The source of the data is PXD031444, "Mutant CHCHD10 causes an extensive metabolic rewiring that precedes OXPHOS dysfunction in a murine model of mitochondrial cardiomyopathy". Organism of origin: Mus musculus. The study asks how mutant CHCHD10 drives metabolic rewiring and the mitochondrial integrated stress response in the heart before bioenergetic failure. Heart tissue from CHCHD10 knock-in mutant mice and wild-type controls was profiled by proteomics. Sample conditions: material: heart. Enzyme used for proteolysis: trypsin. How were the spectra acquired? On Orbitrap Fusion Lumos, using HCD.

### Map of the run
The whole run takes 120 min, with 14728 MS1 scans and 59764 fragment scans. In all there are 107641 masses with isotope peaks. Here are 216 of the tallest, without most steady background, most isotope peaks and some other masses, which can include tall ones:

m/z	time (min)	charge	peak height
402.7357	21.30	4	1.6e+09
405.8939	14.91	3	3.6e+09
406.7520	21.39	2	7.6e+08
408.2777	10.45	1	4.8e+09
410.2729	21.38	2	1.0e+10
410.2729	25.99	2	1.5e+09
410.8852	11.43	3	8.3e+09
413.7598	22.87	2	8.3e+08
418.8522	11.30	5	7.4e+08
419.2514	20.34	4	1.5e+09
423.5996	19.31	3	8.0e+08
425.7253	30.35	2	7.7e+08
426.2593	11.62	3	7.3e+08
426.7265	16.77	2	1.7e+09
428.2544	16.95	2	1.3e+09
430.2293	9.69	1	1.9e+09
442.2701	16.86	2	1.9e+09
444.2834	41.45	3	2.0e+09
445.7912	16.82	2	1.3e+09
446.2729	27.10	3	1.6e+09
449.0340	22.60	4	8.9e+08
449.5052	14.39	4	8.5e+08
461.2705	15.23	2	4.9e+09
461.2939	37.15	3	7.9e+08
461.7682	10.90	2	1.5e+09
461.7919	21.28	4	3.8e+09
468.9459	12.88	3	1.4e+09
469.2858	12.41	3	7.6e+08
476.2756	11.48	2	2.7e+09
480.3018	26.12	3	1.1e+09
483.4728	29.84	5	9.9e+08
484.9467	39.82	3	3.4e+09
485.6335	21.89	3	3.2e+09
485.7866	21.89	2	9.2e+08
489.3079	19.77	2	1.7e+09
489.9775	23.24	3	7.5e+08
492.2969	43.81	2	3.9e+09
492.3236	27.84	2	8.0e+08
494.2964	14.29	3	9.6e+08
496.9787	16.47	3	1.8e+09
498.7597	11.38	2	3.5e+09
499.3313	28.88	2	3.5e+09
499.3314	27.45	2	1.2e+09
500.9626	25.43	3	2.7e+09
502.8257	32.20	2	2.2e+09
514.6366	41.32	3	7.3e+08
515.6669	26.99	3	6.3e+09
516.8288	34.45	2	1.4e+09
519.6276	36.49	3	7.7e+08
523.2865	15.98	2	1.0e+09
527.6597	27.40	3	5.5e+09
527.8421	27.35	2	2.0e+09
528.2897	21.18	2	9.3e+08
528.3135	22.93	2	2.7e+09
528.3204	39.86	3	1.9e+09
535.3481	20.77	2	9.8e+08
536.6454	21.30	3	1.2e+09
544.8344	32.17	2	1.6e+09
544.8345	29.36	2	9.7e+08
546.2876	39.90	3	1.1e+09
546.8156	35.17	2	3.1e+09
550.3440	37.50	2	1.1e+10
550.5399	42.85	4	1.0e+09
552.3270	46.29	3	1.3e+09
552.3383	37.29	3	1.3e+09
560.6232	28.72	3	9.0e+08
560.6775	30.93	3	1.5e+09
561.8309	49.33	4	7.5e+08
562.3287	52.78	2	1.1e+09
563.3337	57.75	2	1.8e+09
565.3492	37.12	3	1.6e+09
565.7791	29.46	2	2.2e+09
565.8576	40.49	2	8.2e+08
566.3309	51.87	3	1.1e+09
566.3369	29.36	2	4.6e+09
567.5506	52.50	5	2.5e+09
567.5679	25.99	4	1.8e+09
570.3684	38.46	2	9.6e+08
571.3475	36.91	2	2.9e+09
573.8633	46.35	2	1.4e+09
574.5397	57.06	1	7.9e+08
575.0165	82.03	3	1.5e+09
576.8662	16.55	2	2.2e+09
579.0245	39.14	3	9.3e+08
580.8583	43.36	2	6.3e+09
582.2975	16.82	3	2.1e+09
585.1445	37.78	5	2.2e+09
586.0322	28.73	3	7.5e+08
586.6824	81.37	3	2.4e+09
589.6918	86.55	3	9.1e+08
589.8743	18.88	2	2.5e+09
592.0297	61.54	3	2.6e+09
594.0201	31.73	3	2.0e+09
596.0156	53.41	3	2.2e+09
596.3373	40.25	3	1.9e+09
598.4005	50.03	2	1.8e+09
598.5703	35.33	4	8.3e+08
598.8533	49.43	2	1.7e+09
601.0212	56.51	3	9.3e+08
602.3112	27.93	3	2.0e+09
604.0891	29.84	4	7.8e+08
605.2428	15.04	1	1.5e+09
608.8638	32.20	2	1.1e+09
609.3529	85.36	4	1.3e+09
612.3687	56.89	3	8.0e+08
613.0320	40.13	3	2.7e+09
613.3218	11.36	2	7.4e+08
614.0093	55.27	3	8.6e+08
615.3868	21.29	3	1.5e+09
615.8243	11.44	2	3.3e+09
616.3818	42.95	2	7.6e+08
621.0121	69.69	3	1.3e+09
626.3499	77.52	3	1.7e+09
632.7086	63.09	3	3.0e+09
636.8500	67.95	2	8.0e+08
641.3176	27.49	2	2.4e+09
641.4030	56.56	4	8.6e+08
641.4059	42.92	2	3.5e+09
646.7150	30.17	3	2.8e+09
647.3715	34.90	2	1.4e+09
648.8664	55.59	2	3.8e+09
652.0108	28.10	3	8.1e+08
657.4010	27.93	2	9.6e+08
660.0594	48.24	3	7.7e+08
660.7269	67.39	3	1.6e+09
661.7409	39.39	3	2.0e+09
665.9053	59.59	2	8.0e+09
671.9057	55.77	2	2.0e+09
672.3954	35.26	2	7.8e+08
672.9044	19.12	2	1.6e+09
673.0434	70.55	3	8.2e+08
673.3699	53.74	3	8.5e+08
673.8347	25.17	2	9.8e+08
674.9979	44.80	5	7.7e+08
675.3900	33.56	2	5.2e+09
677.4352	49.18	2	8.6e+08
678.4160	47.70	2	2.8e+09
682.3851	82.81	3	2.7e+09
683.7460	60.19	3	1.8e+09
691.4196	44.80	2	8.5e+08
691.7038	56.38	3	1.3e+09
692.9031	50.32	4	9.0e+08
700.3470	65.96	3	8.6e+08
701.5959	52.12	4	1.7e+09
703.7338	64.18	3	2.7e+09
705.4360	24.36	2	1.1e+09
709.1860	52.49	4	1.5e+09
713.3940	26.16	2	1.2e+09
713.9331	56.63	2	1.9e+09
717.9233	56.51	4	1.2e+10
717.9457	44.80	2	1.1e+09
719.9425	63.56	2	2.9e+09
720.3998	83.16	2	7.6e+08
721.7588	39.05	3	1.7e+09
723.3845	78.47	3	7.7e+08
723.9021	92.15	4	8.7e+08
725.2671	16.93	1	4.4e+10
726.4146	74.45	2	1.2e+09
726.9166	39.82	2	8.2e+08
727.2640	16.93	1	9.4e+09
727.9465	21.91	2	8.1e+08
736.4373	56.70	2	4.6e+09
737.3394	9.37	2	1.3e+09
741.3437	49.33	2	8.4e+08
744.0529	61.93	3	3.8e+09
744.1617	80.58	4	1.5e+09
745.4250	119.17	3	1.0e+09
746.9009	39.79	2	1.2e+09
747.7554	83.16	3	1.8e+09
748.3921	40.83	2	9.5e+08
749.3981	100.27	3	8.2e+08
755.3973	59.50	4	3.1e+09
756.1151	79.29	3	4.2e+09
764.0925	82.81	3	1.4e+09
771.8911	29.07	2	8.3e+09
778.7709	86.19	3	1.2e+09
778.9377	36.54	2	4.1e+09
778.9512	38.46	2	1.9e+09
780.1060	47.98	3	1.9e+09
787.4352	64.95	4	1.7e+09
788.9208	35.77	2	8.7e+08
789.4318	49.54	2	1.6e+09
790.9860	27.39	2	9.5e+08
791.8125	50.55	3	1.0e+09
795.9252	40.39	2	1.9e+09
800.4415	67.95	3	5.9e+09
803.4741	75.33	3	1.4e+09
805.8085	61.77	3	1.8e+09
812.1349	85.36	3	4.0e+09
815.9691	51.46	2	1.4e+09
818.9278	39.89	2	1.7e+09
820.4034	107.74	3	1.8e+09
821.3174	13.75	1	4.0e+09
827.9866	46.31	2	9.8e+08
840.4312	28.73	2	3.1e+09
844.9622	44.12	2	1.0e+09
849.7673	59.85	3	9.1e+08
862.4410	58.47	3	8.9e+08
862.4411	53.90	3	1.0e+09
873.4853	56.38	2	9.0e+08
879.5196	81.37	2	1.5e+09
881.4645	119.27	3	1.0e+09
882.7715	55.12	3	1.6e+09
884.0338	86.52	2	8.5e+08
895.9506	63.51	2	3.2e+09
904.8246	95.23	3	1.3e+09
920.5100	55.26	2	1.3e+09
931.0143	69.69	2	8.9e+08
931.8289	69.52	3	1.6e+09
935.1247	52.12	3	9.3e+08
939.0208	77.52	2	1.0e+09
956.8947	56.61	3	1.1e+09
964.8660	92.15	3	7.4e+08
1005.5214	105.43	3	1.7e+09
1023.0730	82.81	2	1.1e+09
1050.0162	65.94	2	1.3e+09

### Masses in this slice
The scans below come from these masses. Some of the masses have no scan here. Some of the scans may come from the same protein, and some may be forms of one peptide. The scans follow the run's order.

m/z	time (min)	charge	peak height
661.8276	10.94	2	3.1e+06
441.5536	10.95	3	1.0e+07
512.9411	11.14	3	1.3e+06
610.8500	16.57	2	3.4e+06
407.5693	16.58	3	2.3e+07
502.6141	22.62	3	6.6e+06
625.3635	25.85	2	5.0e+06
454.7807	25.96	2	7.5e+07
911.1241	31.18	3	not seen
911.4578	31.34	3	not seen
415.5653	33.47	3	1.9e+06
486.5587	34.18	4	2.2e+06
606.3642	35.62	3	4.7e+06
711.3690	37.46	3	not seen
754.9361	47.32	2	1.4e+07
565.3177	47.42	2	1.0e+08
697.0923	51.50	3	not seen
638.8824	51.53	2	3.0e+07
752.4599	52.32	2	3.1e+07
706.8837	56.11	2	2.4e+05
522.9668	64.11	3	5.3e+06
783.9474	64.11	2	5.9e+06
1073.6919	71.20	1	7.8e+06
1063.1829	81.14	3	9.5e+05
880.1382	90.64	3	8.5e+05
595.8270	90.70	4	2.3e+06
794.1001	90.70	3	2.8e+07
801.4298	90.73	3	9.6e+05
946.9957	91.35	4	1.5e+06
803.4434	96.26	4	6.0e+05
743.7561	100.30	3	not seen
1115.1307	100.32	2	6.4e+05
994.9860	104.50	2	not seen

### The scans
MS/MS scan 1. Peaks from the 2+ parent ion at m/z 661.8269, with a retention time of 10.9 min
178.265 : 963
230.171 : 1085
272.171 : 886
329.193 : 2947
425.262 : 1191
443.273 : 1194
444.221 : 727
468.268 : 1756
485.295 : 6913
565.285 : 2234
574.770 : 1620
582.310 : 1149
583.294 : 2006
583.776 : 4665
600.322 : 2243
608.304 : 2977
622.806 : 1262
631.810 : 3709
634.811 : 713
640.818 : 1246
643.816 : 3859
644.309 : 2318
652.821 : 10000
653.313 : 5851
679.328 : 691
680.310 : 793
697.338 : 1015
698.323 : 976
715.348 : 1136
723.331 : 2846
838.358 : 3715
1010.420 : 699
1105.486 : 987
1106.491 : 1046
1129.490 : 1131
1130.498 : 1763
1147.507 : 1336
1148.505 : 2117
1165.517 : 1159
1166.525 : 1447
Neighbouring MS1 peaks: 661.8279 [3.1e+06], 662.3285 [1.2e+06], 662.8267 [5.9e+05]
Best hit: (tmtpro)-GMDDDRGPR (99%)
From: Eukaryotic translation initiation factor 3 subunit A (Eif3a, P23116)
Ions assigned:
652.821  parent-18^2
485.295  y(4)
653.313  parent-17^2
838.358  b(5)
608.304  b(3)
329.193  y(3)
723.331  b(4)
600.322  y(5)
583.294  y(5)-17
468.268  y(4)-17
574.770  b(8)^2
582.310  y(5)-18
715.348  y(6)
697.338  y(6)-18
698.323  y(6)-17
272.171  y(2)

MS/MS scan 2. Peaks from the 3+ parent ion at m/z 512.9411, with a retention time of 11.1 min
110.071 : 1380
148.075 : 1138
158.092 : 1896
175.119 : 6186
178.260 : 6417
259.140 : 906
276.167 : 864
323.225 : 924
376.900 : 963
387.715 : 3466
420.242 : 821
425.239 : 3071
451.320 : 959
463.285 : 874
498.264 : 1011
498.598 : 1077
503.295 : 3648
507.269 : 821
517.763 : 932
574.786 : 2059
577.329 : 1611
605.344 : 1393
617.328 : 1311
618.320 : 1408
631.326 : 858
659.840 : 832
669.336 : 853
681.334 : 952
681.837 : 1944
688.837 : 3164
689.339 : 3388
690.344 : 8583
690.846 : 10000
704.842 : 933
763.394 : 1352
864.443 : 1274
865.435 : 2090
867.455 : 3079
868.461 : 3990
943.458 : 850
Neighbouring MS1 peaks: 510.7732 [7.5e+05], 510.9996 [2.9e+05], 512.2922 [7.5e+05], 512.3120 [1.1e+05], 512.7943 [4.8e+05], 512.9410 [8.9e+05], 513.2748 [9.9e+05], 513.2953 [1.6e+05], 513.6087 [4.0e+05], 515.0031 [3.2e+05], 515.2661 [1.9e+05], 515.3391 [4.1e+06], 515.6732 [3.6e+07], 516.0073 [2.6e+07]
Best hit: (tmtpro)-GTNADRDNLTR (99%)
From: Caspase-6 (Casp6, O08738)
Ions assigned:
175.119  y(1)
503.295  y(4)
387.715  y(6)^2
574.786  b(8)^2
158.092  y(1)-17
577.329  b(3)
618.320  y(5)
763.394  b(5)
517.763  b(7)^2
259.140  y(2)-17
463.285  b(2)
276.167  y(2)
631.326  b(9)^2
943.458  y(8)-17
507.269  parent-17^3

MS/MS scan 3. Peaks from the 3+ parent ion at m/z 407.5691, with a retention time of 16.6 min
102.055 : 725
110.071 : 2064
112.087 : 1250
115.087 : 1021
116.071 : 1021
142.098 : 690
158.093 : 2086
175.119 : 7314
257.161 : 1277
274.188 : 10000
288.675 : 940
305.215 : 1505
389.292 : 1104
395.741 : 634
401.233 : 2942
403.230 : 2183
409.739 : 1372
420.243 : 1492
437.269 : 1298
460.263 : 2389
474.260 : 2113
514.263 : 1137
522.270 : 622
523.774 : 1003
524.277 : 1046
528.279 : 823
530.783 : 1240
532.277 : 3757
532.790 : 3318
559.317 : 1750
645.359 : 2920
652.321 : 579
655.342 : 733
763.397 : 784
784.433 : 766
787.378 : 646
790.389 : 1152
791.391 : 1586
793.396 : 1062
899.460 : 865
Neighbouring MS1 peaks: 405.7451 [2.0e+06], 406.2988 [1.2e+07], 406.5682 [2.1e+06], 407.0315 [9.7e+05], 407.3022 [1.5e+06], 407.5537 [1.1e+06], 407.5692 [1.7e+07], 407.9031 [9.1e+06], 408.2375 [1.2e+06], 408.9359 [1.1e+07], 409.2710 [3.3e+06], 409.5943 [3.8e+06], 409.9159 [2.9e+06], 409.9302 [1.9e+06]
Best hit: (tmtpro)-DRLEEVR (99%)
From: Apolipoprotein E (Apoe, P08226)
Ions assigned:
274.188  y(2)
175.119  y(1)
532.277  y(4)
401.233  y(6)^2
645.359  y(5)
403.230  y(3)
474.260  b(5)^2
158.093  y(1)-17
559.317  b(2)-17
305.215  cleaved tag
420.243  b(1)
409.739  b(4)^2
257.161  y(2)-17
112.087  imm R-17
514.263  y(4)-18
288.675  b(2)^2
528.279  int RLEE
784.433  y(6)-17
102.055  imm E

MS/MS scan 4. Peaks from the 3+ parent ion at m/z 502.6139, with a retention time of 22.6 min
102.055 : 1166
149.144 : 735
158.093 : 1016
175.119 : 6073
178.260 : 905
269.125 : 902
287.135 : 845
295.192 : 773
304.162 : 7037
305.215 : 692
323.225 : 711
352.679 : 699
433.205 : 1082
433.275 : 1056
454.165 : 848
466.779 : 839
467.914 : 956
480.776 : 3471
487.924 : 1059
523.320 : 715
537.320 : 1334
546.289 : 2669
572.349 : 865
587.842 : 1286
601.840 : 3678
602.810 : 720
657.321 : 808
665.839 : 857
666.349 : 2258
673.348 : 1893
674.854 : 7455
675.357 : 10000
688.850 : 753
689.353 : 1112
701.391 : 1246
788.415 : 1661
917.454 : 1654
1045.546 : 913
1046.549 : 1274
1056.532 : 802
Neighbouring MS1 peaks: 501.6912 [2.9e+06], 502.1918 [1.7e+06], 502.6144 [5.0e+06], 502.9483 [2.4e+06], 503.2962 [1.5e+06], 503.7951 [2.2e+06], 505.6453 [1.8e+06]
Best hit: (tmtpro)-QRELEIEER (99%)
From: Eukaryotic translation initiation factor 3 subunit A (Eif3a, P23116)
Ions assigned:
304.162  y(2)
175.119  y(1)
601.840  b(7)^2
480.776  b(5)^2
546.289  y(4)
788.415  y(6)
917.454  y(7)
537.320  b(6)^2
701.391  b(3)-17
102.055  imm E
433.205  y(3)
433.275  b(1)
158.093  y(1)-17
572.349  b(2)-17
287.135  y(2)-17
657.321  y(5)-18
1056.532  y(8)-17
295.192  b(2)^2
305.215  cleaved tag

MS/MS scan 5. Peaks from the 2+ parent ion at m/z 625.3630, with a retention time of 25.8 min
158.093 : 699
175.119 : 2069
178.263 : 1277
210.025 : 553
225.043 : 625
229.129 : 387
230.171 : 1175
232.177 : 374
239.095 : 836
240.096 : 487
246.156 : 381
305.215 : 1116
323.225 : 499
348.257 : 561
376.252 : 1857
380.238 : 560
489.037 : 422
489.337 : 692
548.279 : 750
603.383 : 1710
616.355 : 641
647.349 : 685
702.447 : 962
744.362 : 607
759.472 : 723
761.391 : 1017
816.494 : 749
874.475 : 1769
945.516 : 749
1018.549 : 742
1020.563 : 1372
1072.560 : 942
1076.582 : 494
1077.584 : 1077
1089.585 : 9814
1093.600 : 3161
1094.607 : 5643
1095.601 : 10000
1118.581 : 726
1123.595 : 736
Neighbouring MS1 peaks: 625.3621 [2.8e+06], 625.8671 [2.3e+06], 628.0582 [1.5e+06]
Best hit: (tmtpro)-ALNVGGTSAR (99%)
From: Fibronectin type III and SPRY domain-containing protein 2 (Fsd2, Q8BZ52)
Ions assigned:
175.119  y(1)
376.252  b(1)
874.475  y(9)
603.383  b(3)
305.215  cleaved tag
761.391  y(8)
702.447  b(4)
548.279  y(6)
816.494  b(6)
759.472  b(5)
158.093  y(1)-17
489.337  b(2)
647.349  y(7)
616.355  parent-18^2
744.362  y(8)-17
348.257  a(1)
229.129  y(2)-17
246.156  y(2)

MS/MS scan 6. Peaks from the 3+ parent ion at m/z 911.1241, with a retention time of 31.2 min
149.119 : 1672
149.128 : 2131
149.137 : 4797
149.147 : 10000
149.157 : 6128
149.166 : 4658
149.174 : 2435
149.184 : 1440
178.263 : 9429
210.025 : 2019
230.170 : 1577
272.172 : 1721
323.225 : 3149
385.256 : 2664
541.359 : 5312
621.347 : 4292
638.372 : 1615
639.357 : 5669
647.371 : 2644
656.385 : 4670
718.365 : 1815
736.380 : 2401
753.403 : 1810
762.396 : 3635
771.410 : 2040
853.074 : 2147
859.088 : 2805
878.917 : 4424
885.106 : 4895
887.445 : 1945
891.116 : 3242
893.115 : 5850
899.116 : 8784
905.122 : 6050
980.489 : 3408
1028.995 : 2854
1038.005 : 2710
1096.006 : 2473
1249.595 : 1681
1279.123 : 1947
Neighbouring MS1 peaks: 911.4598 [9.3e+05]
Best hit: (tmtpro)-LGGDDEERESSLRPDDDRIPR (90%)
From: Eukaryotic translation initiation factor 3 subunit A (Eif3a, P23116)
Ions assigned:
905.122  parent-18^3
639.357  y(5)-17
541.359  y(4)
656.385  y(5)
762.396  b(5)
385.256  y(3)
647.371  b(4)
1096.006  b(17)^2
771.410  y(6)
1279.123  b(20)^2
753.403  y(6)-18
272.172  y(2)
638.372  y(5)-18

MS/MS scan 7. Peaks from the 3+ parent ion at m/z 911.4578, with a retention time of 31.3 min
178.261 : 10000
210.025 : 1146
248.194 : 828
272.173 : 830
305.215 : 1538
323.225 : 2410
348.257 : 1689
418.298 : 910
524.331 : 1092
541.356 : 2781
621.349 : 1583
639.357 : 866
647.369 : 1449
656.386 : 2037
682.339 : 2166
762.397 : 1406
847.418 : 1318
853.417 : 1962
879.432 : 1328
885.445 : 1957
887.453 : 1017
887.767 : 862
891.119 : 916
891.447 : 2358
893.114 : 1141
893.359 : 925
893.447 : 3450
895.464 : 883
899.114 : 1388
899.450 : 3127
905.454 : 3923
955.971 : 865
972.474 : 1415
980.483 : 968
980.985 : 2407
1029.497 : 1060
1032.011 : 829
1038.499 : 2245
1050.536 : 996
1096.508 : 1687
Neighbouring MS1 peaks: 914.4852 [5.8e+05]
Best hit: (tmtpro)-LGGDDEERESSLRPDDDRIPR picked at isotope +1 (90%)
From: Eukaryotic translation initiation factor 3 subunit A (Eif3a, P23116)
Ions assigned:
905.454  parent-17^3
541.356  y(4)
980.985  b(15)^2
891.447  b(6)
1038.499  b(16)^2
656.386  y(5)
305.215  cleaved tag
647.369  b(4)
972.474  b(15)-17^2
762.397  b(5)
524.331  y(4)-17
1029.497  b(16)-18^2
418.298  b(1)
639.357  y(5)-17
272.173  y(2)

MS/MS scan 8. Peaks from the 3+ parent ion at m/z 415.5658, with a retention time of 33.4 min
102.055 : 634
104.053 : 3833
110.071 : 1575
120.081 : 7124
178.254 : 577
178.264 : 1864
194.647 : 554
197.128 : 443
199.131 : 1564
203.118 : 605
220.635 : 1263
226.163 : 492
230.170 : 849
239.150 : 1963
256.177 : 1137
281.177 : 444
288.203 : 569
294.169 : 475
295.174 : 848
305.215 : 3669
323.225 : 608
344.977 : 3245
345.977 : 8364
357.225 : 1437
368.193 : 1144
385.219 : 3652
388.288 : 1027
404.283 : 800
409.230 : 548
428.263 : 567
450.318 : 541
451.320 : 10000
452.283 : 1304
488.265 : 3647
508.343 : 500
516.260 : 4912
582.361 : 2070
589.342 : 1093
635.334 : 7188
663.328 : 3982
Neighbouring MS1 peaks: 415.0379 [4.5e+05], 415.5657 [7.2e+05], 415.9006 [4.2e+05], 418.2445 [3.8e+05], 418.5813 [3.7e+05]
Best hit: VREMFMK(tmtpro) (98%)
From: NADH dehydrogenase [ubiquinone] 1 alpha subcomplex subunit 6 (Ndufa6, Q9CQZ5)
Ions assigned:
451.320  y(1)
635.334  a(5)
120.081  b(2)-17^2
516.260  b(4)
663.328  b(5)
104.053  imm M
305.215  cleaved tag
385.219  b(3)
488.265  a(4)
582.361  y(2)
239.150  b(2)-17
357.225  a(3)
368.193  b(3)-17
256.177  b(2)
102.055  imm E
226.163  y(1)^2

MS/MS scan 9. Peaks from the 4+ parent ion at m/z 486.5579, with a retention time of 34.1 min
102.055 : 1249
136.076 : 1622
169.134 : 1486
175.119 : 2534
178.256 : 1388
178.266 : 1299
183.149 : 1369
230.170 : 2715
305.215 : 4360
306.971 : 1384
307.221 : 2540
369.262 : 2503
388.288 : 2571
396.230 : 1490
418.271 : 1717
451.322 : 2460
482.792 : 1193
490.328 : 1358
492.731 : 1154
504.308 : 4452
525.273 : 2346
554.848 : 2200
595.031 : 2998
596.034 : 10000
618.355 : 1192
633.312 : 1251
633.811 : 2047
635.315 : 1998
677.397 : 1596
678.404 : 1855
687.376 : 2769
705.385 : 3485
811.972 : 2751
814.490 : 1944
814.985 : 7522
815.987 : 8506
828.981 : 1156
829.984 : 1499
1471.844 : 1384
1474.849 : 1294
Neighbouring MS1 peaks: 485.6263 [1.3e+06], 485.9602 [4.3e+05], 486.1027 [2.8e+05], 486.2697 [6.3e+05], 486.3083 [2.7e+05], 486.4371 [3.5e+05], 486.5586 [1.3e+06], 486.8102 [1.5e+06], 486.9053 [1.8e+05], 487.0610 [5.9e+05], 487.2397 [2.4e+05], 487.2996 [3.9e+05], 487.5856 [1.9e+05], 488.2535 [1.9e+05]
Best hit: (tmtpro)-K(tmtpro)LEEVERK(tmtpro) (90%)
From: Eukaryotic translation initiation factor 3 subunit A (Eif3a, P23116)
Ions assigned:
305.215  cleaved tag
369.262  b(1)^2
451.322  y(1)
554.848  b(4)^2
418.271  y(4)^2
490.328  b(3)^2
102.055  imm E
482.792  y(5)^2

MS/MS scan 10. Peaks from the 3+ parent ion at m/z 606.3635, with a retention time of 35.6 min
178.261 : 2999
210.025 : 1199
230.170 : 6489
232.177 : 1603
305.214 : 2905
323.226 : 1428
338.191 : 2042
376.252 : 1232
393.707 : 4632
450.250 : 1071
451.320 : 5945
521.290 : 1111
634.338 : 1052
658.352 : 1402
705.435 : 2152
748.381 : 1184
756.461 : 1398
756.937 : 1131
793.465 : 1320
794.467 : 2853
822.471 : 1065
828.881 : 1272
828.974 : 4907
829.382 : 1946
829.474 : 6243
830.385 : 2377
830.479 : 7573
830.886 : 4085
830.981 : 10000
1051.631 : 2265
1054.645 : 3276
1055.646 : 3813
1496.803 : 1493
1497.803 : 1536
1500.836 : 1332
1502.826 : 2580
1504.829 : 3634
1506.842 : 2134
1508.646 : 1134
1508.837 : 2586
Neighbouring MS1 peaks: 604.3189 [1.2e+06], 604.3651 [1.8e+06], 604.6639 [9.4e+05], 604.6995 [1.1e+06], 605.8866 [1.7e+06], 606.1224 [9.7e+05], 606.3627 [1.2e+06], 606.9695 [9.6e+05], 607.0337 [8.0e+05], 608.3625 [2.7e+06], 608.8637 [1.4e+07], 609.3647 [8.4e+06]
Best hit: (tmtpro)-AEENWK(tmtpro)K(tmtpro) (90%)
From: Intermembrane lipid transfer protein VPS13C (Vps13c, Q8BX70)
Ions assigned:
451.320  y(1)
305.214  cleaved tag
376.252  b(1)
748.381  b(4)
634.338  b(3)

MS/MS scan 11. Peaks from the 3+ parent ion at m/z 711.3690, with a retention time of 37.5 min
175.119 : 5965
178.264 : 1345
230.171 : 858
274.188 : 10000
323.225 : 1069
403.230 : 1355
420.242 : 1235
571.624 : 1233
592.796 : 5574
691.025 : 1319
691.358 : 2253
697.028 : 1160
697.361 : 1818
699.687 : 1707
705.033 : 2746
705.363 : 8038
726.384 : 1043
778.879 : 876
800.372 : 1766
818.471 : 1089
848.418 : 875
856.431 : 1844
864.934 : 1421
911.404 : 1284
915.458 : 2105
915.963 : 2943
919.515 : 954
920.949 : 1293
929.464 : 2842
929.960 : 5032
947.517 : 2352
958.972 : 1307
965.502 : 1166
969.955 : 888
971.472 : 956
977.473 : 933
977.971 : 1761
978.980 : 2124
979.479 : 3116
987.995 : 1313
Best hit: (tmtpro)-DRLEEVREHMEEVR picked at isotope +1 (99%)
From: Apolipoprotein E (Apoe, P08226)
Ions assigned:
274.188  y(2)
705.363  parent-17^3
175.119  y(1)
592.796  y(9)^2
929.960  b(12)^2+i
929.464  b(12)^2
705.033  parent-18^3
947.517  b(5)
856.431  y(13)^2
800.372  y(6)
864.934  b(11)^2
403.230  y(3)
920.949  b(12)-17^2
911.404  y(7)-18
420.242  b(1)
818.471  b(4)
726.384  b(9)-17^2
919.515  a(5)

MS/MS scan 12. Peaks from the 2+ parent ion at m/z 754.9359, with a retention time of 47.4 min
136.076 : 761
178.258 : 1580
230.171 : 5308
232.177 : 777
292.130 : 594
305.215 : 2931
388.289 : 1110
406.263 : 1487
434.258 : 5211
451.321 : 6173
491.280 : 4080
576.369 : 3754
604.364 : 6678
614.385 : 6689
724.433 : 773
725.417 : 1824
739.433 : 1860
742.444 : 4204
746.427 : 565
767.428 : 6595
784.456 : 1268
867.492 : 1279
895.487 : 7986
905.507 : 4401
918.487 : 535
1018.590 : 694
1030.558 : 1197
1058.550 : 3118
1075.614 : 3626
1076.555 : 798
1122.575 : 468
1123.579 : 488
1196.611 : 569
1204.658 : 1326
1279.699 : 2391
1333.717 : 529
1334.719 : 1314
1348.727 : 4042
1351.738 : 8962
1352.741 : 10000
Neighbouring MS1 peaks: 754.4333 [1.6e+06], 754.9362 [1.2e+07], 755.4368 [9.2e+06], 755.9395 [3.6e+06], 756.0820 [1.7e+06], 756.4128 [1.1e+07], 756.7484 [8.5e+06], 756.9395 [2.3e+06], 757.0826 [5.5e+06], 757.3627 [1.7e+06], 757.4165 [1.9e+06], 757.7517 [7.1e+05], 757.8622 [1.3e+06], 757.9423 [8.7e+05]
Best hit: (tmtpro)-EGLYQYK(tmtpro) (99%)
From: Eukaryotic translation initiation factor 3 subunit A (Eif3a, P23116)
Ions assigned:
895.487  b(5)
614.385  y(2)
604.364  b(3)
767.428  b(4)
451.321  y(1)
434.258  b(1)
905.507  y(4)
742.444  y(3)
491.280  b(2)
576.369  a(3)
1075.614  y(6)
1058.550  b(6)
305.215  cleaved tag
739.433  a(4)
725.417  y(3)-17
406.263  a(1)
867.492  a(5)
1030.558  a(6)
724.433  y(3)-18
136.076  imm Y
1018.590  y(5)
292.130  int YQ
746.427  parent-17^2

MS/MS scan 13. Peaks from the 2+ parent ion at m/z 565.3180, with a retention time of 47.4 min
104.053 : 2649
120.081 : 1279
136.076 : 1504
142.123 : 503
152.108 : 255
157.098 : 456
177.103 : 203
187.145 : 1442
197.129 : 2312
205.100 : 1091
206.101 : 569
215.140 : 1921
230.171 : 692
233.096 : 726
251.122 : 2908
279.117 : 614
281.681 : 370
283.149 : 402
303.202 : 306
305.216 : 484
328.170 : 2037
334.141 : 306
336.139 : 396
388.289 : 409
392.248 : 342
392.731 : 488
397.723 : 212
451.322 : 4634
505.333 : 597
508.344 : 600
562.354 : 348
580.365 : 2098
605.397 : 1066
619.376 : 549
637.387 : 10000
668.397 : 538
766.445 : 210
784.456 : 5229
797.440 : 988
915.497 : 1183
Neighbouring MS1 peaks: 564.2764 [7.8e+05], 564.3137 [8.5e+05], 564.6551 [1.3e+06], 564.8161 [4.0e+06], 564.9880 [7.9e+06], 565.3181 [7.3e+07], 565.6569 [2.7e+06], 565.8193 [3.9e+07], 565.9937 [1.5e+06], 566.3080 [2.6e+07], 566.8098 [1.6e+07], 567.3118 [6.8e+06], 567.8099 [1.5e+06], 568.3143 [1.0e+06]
Best hit: LTGFMEK(tmtpro) (90%)
From: StAR-related lipid transfer protein 8 (Stard8, Q8K031)
Ions assigned:
451.322  y(1)
104.053  imm M
197.129  b(2)-18
580.365  y(2)
215.140  b(2)
187.145  a(2)
120.081  imm F
915.497  y(5)
305.216  cleaved tag
336.139  int GFM
562.354  y(2)-18

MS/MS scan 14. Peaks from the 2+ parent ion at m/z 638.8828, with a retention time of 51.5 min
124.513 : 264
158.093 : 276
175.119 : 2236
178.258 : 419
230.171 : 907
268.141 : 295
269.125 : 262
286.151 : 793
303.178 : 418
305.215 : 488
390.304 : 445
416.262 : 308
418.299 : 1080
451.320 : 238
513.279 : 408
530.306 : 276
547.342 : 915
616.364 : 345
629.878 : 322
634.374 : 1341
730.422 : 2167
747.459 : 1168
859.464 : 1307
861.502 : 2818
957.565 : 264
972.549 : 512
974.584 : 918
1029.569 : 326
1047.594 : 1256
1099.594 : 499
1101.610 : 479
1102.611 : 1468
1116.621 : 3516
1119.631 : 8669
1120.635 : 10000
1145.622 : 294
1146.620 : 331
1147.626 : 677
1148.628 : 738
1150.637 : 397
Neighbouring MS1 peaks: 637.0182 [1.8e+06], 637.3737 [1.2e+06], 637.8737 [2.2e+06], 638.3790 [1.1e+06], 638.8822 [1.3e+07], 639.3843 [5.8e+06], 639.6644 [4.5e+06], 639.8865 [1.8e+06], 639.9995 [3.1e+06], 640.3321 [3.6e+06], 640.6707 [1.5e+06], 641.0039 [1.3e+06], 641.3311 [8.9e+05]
Best hit: (tmtpro)-LESLNIQR (99%)
From: Eukaryotic translation initiation factor 3 subunit A (Eif3a, P23116)
Ions assigned:
861.502  b(5)
175.119  y(1)
730.422  y(6)
634.374  b(3)
859.464  y(7)
747.459  b(4)
418.299  b(1)
974.584  b(6)
547.342  b(2)
286.151  y(2)-17
305.215  cleaved tag
390.304  a(1)
303.178  y(2)
513.279  y(4)-17
616.364  b(3)-18
629.878  parent-18^2
416.262  y(3)
158.093  y(1)-17
530.306  y(4)
957.565  b(6)-17

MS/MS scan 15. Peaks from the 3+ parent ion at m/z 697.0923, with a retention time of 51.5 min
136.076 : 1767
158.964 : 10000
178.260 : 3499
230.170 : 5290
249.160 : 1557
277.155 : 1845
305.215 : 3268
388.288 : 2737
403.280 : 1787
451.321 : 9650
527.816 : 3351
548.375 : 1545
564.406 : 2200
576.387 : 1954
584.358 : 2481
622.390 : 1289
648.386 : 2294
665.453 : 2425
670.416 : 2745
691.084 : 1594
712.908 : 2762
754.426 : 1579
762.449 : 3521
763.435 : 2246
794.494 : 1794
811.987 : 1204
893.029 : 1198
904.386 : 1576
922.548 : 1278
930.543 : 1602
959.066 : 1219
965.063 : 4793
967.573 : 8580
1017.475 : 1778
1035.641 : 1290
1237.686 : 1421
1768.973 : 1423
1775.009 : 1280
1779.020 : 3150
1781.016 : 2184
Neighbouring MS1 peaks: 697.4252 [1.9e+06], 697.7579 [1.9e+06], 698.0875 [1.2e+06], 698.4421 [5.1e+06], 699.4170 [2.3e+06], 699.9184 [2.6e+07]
Best hit: (tmtpro)-GK(tmtpro)MELQETIK(tmtpro) (99%)
From: NADH dehydrogenase [ubiquinone] 1 alpha subcomplex subunit 6 (Ndufa6, Q9CQZ5)
Ions assigned:
451.321  y(1)
527.816  b(4)^2
305.215  cleaved tag
712.908  b(7)^2
584.358  b(5)^2
665.453  y(3)
648.386  b(6)^2
763.435  b(8)^2
564.406  y(2)
794.494  y(4)
691.084  parent-18^3
754.426  b(8)-18^2
1035.641  y(6)
922.548  y(5)

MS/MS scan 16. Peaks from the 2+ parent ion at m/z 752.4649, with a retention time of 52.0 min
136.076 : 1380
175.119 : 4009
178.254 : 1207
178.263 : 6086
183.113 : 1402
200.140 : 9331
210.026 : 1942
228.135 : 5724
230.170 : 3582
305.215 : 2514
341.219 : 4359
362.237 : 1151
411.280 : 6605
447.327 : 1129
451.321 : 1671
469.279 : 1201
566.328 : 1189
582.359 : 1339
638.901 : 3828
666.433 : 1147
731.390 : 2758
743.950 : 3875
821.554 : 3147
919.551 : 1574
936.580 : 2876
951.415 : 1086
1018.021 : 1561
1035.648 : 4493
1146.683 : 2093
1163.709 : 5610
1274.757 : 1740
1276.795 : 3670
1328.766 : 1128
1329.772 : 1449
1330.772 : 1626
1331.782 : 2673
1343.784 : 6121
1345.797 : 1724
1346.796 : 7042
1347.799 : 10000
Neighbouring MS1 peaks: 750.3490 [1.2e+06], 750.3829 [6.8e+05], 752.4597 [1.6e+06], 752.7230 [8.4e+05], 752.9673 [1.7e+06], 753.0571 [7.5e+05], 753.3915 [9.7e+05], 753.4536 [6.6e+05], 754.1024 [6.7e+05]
Best hit: NLLQVDLTK(tmtpro)R (99%)
From: cAMP-dependent protein kinase catalytic subunit alpha (Prkaca, P05132) (or a close relative)
Ions assigned:
200.140  a(2)
228.135  b(2)
1163.709  y(7)
1035.648  y(6)
341.219  b(3)
175.119  y(1)
743.950  parent-17^2
638.901  y(8)^2
1276.795  y(8)
821.554  y(4)
936.580  y(5)
305.215  cleaved tag
1146.683  y(7)-17
919.551  y(5)-17
582.359  y(7)^2
469.279  b(4)

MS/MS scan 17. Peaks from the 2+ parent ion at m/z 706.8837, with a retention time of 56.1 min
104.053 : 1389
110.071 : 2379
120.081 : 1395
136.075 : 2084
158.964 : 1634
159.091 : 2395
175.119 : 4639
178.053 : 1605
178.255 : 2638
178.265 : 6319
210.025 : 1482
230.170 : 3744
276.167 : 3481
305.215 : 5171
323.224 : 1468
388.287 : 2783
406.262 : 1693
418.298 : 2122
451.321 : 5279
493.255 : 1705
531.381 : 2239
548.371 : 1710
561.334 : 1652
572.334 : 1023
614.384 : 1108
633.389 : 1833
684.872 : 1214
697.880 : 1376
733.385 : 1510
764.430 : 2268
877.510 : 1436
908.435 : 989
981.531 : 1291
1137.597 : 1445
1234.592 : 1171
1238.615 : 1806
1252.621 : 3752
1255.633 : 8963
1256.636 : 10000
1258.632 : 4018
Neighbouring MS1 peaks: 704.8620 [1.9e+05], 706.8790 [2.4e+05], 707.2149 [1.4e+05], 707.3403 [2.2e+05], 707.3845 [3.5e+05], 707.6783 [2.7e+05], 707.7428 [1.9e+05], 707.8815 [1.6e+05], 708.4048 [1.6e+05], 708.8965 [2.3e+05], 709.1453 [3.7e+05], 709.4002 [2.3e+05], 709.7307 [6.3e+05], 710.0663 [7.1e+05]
Best hit: (tmtpro)-TVQMIMETR (99%)
From: 1-phosphatidylinositol 4,5-bisphosphate phosphodiesterase gamma-2 (Plcg2, Q8CIH5)
Ions assigned:
305.215  cleaved tag
175.119  y(1)
276.167  y(2)
764.430  b(4)
633.389  b(3)
406.262  b(1)
1137.597  b(7)
877.510  b(5)
104.053  imm M
697.880  parent-18^2
908.435  y(7)

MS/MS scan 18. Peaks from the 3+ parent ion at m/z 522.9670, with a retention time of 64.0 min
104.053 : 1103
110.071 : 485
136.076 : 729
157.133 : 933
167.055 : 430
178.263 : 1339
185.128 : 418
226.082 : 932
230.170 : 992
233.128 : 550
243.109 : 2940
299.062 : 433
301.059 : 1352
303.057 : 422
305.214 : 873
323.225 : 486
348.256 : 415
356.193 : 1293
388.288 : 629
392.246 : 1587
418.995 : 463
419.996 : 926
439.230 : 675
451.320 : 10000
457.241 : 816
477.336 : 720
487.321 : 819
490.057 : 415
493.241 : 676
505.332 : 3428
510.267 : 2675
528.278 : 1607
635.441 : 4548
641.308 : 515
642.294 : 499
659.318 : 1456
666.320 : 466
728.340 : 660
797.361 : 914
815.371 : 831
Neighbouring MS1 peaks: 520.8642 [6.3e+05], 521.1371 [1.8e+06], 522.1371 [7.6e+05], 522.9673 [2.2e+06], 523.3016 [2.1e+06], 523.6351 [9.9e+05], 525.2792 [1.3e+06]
Best hit: NQLTAMSSVLAK(tmtpro) (99%)
From: Eukaryotic translation initiation factor 3 subunit A (Eif3a, P23116)
Ions assigned:
451.320  y(1)
635.441  y(3)
505.332  y(2)-17
243.109  b(2)
510.267  b(5)-18
528.278  b(5)
659.318  b(6)
356.193  b(3)
104.053  imm M
157.133  int LA-28
226.082  b(2)-17
305.214  cleaved tag
815.371  b(8)-18
457.241  b(4)
439.230  b(4)-18
728.340  b(7)-18
641.308  b(6)-18
642.294  b(6)-17
185.128  int LA

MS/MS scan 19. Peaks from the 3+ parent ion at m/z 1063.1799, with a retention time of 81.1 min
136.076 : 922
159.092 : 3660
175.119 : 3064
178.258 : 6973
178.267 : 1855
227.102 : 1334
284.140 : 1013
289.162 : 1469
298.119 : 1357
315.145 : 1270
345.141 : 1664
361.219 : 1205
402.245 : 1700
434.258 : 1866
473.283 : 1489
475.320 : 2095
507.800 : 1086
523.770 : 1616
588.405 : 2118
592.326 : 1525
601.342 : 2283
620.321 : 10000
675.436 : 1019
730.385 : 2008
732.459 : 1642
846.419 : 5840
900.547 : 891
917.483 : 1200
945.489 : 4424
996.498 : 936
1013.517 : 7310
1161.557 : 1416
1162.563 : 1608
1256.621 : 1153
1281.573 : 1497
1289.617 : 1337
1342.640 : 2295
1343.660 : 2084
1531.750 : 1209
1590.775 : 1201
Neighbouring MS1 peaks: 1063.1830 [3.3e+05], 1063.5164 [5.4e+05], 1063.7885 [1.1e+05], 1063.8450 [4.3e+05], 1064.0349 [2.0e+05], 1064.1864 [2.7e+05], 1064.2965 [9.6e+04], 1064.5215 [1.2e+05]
Best hit: (tmtpro)-EGEPEVTDQLEWQSNQPWEQALNR (99%)
From: Apolipoprotein E (Apoe, P08226)
Ions assigned:
620.321  b(3)
1013.517  y(8)
846.419  b(5)
945.489  b(6)
159.092  imm W
175.119  y(1)
1342.640  y(11)
601.342  y(5)
730.385  y(6)
434.258  b(1)
402.245  y(3)
345.141  int TDQ
1162.563  y(19)-18^2
592.326  a(3)
473.283  y(4)
289.162  y(2)
1161.557  b(8)
1289.617  b(9)
227.102  int EP
315.145  int WQ
1531.750  b(11)
284.140  int PW
996.498  y(8)-17

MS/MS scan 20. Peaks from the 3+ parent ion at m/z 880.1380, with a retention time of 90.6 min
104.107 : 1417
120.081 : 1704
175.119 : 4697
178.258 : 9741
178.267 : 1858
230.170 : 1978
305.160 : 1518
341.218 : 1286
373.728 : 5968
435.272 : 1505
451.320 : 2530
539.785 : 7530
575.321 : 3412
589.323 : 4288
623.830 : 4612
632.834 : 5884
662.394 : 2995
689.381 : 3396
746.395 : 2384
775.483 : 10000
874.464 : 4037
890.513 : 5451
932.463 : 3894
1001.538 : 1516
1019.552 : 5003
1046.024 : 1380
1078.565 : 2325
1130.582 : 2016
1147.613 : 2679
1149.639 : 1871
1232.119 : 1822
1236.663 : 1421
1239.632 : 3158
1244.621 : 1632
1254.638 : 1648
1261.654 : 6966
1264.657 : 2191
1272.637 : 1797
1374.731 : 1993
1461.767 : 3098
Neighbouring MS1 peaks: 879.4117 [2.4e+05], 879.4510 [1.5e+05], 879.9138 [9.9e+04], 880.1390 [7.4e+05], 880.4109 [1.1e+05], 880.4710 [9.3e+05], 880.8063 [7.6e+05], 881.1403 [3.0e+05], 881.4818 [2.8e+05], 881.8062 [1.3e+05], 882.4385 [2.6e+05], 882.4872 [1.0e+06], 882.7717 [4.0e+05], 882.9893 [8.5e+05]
Best hit: (tmtpro)-GRLDSMNVSLNQEDLNLLFR (99%)
From: Intermembrane lipid transfer protein VPS13C (Vps13c, Q8BX70)
Ions assigned:
775.483  y(6)
539.785  b(7)^2
1261.654  y(10)
373.728  b(4)^2
632.834  b(9)^2
890.513  y(7)
1019.552  y(8)
175.119  y(1)
623.830  b(9)-18^2
589.323  b(8)^2
874.464  parent-17^3
932.463  b(14)^2
689.381  b(10)^2
1461.767  y(12)
662.394  y(5)
1147.613  y(9)
746.395  b(11)^2
1078.565  b(7)
1264.657  b(9)
1130.582  y(9)-17
1374.731  y(11)
120.081  imm F
1244.621  y(10)-17
305.160  y(2)-17
1001.538  y(8)-18
435.272  y(3)
1236.663  a(9)
1046.024  b(16)^2
341.218  int LNL

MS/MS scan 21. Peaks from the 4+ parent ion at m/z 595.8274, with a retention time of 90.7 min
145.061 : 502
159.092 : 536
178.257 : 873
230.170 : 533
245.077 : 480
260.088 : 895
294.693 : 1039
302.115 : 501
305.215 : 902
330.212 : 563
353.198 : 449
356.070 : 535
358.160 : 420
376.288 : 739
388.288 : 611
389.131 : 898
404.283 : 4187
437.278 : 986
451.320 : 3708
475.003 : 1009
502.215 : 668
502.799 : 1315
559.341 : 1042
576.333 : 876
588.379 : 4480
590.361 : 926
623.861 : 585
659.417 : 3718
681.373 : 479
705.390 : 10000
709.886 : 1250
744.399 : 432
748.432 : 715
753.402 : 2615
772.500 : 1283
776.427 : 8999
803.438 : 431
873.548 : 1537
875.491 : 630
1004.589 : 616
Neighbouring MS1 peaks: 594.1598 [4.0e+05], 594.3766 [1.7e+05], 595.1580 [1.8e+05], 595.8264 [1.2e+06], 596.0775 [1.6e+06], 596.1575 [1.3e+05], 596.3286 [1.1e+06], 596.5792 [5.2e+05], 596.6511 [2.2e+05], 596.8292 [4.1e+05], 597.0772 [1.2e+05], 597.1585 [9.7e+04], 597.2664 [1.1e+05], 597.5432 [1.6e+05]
Best hit: (tmtpro)-VWDAVSGDELMTLAHK(tmtpro) (99%)
From: Serine-threonine kinase receptor-associated protein (Strap, Q9Z1Z2)
Ions assigned:
705.390  b(3)
776.427  b(4)
588.379  y(2)
404.283  b(1)
659.417  y(3)
451.320  y(1)
753.402  y(11)^2
873.548  y(5)
502.799  y(6)^2
772.500  y(4)
709.886  y(10)^2
559.341  y(7)^2
294.693  y(2)^2
437.278  y(5)^2
590.361  b(2)
305.215  cleaved tag
389.131  int SGDE
260.088  int SGD
376.288  a(1)
748.432  a(4)
875.491  b(5)
1004.589  y(6)
623.861  y(8)^2
330.212  y(3)^2
159.092  imm W
145.061  int SG
302.115  int WD
245.077  int DE
681.373  y(9)^2
744.399  y(11)-18^2
358.160  int DEL

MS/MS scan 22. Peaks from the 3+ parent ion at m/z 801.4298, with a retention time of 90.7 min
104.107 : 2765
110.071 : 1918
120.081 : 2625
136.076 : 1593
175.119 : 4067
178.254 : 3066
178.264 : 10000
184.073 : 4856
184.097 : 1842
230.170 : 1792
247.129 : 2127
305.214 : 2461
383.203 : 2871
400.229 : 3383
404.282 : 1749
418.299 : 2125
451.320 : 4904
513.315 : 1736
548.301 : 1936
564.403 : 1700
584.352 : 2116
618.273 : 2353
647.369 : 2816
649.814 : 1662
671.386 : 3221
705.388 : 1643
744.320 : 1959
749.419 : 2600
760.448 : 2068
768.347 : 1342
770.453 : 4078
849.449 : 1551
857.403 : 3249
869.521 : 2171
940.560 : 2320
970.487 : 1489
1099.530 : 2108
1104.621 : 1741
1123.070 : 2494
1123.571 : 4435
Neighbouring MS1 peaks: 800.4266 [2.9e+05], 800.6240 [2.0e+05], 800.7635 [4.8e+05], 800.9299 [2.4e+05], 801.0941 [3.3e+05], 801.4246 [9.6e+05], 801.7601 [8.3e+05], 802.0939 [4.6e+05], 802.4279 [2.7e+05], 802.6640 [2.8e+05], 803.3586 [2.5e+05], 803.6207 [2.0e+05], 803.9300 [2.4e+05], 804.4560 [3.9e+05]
Best hit: unknown

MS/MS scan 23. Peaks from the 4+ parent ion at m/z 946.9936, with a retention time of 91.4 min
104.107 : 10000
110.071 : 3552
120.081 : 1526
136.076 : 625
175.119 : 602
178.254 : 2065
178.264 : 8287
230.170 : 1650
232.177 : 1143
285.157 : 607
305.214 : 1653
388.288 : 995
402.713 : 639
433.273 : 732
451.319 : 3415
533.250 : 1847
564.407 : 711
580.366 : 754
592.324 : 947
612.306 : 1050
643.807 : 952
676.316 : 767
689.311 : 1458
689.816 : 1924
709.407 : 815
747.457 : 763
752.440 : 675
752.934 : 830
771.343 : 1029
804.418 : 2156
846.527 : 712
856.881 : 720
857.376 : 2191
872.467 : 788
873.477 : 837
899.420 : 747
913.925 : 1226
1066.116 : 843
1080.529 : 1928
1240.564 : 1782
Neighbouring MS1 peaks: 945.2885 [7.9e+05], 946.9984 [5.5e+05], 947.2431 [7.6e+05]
Best hit: (tmtpro)-QEQNFEC(cam)HYNGILETLAQK(tmtpro)YEEK(tmtpro) picked at isotope +1 (45%); or (tmtpro)-QEQNFEC(cam)HYN(deam)GILETLAQK(tmtpro)YEEK(tmtpro) (40%)
From: Fibronectin type III and SPRY domain-containing protein 2 (Fsd2, Q8BZ52)
Ions assigned for the leading candidate:
110.071  imm H
451.319  y(1)
804.418  b(4)
1080.529  b(6)
689.816  b(8)^2+i
1240.564  b(7)
305.214  cleaved tag
120.081  imm F
689.311  b(8)^2
873.477  y(4)+i
709.407  y(3)
872.467  y(4)
580.366  y(2)
433.273  b(1)
752.440  y(7)^2
136.076  imm Y
285.157  int NGI

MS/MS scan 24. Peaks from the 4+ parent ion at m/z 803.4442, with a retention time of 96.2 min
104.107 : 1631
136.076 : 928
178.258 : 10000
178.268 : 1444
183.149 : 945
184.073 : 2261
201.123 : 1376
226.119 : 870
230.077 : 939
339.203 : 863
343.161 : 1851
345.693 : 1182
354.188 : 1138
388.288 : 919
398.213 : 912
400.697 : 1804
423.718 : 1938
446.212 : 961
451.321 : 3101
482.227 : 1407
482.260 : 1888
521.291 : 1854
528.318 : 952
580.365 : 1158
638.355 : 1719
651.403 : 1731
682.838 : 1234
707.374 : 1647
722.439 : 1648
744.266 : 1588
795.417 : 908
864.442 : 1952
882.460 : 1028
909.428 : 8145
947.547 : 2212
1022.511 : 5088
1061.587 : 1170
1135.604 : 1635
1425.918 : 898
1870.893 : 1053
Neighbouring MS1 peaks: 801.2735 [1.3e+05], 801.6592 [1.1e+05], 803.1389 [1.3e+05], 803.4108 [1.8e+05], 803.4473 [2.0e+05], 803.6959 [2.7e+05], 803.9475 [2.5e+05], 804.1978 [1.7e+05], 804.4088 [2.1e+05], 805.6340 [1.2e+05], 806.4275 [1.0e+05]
Best hit: (tmtpro)-SSGTASSVAFTPLQGLEIVNPQAAEK(tmtpro) (90%)
From: U4/U6 small nuclear ribonucleoprotein Prp31 (Prpf31, Q8CCF0)
Ions assigned:
451.321  y(1)
947.547  y(6)
864.442  b(7)-18
651.403  y(3)
722.439  y(4)
1061.587  y(7)
580.365  y(2)
882.460  b(7)
795.417  b(6)

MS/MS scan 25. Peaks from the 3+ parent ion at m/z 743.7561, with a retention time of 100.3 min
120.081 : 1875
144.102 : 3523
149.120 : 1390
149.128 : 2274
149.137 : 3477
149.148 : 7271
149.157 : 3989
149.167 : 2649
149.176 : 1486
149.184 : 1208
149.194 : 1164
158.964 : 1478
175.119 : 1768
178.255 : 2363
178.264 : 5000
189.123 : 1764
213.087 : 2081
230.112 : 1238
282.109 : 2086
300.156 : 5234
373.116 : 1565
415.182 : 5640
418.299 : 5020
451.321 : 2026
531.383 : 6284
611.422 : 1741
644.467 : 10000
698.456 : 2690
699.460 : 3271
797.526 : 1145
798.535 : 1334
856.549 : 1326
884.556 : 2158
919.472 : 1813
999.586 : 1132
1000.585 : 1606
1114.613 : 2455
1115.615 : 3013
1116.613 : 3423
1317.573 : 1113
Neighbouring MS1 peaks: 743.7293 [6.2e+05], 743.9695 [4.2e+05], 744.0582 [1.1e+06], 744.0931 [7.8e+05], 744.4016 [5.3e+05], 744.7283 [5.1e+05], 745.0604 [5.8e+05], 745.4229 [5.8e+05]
Best hit: (tmtpro)-LILPDC(cam)VDDSVSPIILR (99%)
From: Integrin alpha-M (Itgam, P05555)
Ions assigned:
644.467  b(3)
531.383  b(2)
418.299  b(1)
1116.613  y(10)+2i
1115.615  y(10)+i
698.456  y(6)
1114.613  y(10)
884.556  y(8)
175.119  y(1)
611.422  y(5)
373.116  int PDC(cam)
856.549  b(5)
797.526  y(7)
999.586  y(9)

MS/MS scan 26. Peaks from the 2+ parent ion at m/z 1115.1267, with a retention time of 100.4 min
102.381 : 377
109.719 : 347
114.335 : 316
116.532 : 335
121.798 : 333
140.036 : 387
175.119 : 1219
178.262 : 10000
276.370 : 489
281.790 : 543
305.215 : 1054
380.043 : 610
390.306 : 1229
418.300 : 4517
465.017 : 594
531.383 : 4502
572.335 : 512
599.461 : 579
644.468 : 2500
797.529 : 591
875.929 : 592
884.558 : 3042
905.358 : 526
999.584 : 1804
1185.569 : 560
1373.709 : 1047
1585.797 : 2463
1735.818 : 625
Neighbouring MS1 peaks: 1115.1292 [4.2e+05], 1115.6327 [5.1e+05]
Same neutral mass as scan 25, at another charge and at about the same time. Recurring here: scan 25's b(1), b(2), b(3), y(1), y(7), y(8) and y(9).
Best hit: (tmtpro)-LILPDC(cam)VDDSVSPIILR (99%)
From: Integrin alpha-M (Itgam, P05555)
Ions assigned:
418.300  b(1)
531.383  b(2)
884.558  y(8)
644.468  b(3)
1585.797  y(14)
999.584  y(9)
390.306  a(1)
175.119  y(1)
305.215  cleaved tag
1373.709  y(12)
797.529  y(7)

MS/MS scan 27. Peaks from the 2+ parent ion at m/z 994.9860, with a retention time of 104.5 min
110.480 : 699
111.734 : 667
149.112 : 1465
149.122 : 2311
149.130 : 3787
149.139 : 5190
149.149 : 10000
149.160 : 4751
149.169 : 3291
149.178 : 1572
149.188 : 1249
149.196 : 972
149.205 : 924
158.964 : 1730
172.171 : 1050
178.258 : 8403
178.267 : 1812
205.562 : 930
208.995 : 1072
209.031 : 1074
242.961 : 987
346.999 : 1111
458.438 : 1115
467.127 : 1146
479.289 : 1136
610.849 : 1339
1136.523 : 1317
Best hit: no peptide assigned

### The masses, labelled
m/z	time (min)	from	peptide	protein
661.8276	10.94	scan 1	(tmtpro)-GMDDDRGPR	Eif3a
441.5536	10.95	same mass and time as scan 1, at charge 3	(tmtpro)-GMDDDRGPR	Eif3a
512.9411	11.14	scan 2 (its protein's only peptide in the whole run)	(tmtpro)-GTNADRDNLTR	Casp6 (rests on one peptide)
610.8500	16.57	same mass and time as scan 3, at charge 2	(tmtpro)-DRLEEVR	Apoe
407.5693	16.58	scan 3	(tmtpro)-DRLEEVR	Apoe
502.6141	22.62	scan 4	(tmtpro)-QRELEIEER	Eif3a
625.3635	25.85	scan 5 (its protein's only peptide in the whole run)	(tmtpro)-ALNVGGTSAR	Fsd2 (rests on one peptide)
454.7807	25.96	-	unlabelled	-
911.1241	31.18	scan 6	(tmtpro)-LGGDDEERESSLRPDDDRIPR	Eif3a
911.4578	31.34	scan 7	(tmtpro)-LGGDDEERESSLRPDDDRIPR picked at isotope +1	Eif3a
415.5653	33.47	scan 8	VREMFMK(tmtpro)	Ndufa6
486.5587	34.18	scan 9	(tmtpro)-K(tmtpro)LEEVERK(tmtpro)	Eif3a
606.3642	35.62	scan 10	(tmtpro)-AEENWK(tmtpro)K(tmtpro)	Vps13c
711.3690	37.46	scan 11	(tmtpro)-DRLEEVREHMEEVR picked at isotope +1	Apoe
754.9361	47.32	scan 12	(tmtpro)-EGLYQYK(tmtpro)	Eif3a
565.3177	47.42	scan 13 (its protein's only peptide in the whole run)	LTGFMEK(tmtpro)	Stard8 (rests on one peptide)
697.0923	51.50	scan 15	(tmtpro)-GK(tmtpro)MELQETIK(tmtpro)	Ndufa6
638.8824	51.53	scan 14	(tmtpro)-LESLNIQR	Eif3a
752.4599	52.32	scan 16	NLLQVDLTK(tmtpro)R	Prkaca (or a close relative)
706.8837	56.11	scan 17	(tmtpro)-TVQMIMETR	Plcg2
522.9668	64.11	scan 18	NQLTAMSSVLAK(tmtpro)	Eif3a
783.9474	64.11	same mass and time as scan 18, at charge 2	NQLTAMSSVLAK(tmtpro)	Eif3a
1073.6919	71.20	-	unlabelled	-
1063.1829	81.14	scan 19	(tmtpro)-EGEPEVTDQLEWQSNQPWEQALNR	Apoe
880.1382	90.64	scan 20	(tmtpro)-GRLDSMNVSLNQEDLNLLFR	Vps13c
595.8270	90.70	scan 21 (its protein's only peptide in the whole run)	(tmtpro)-VWDAVSGDELMTLAHK(tmtpro)	Strap (rests on one peptide)
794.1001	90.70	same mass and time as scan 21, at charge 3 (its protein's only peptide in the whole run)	(tmtpro)-VWDAVSGDELMTLAHK(tmtpro)	Strap (rests on one peptide)
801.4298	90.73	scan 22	unlabelled	-
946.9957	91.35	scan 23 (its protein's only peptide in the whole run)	(tmtpro)-QEQNFEC(cam)HYNGILETLAQK(tmtpro)YEEK(tmtpro) picked at isotope +1 (uncertain)	Fsd2 (rests on one peptide)
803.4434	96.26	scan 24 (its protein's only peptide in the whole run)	(tmtpro)-SSGTASSVAFTPLQGLEIVNPQAAEK(tmtpro)	Prpf31 (rests on one peptide)
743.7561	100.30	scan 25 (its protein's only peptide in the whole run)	(tmtpro)-LILPDC(cam)VDDSVSPIILR	Itgam (rests on one peptide)
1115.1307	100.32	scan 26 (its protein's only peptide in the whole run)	(tmtpro)-LILPDC(cam)VDDSVSPIILR	Itgam (rests on one peptide)
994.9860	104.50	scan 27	unlabelled	-

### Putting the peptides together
- Scans 1, 4, 6, 7, 9, 12, 14 and 18: 7 peptides of Eukaryotic translation initiation factor 3 subunit A (Eif3a, P23116). These scans cover residues 69-75, 521-532, 582-589, 850-857, 860-868, 939-959 and 1041-1049 of its 1344 residues.
- Scans 3, 11 and 19: 3 peptides of Apolipoprotein E (Apoe, P08226). These scans cover residues 19-42 and 237-250 of its 311 residues.
- Scans 5 and 23: 2 peptides of Fibronectin type III and SPRY domain-containing protein 2 (Fsd2, Q8BZ52). These scans cover residues 218-240 and 511-520 of its 716 residues.
- Scans 8 and 15: 2 peptides of NADH dehydrogenase [ubiquinone] 1 alpha subcomplex subunit 6 (Ndufa6, Q9CQZ5). These scans cover residues 66-72 and 89-98 of its 131 residues.
- Scans 10 and 20: 2 peptides of Intermembrane lipid transfer protein VPS13C (Vps13c, Q8BX70). These scans cover residues 762-768 and 1344-1363 of its 3748 residues.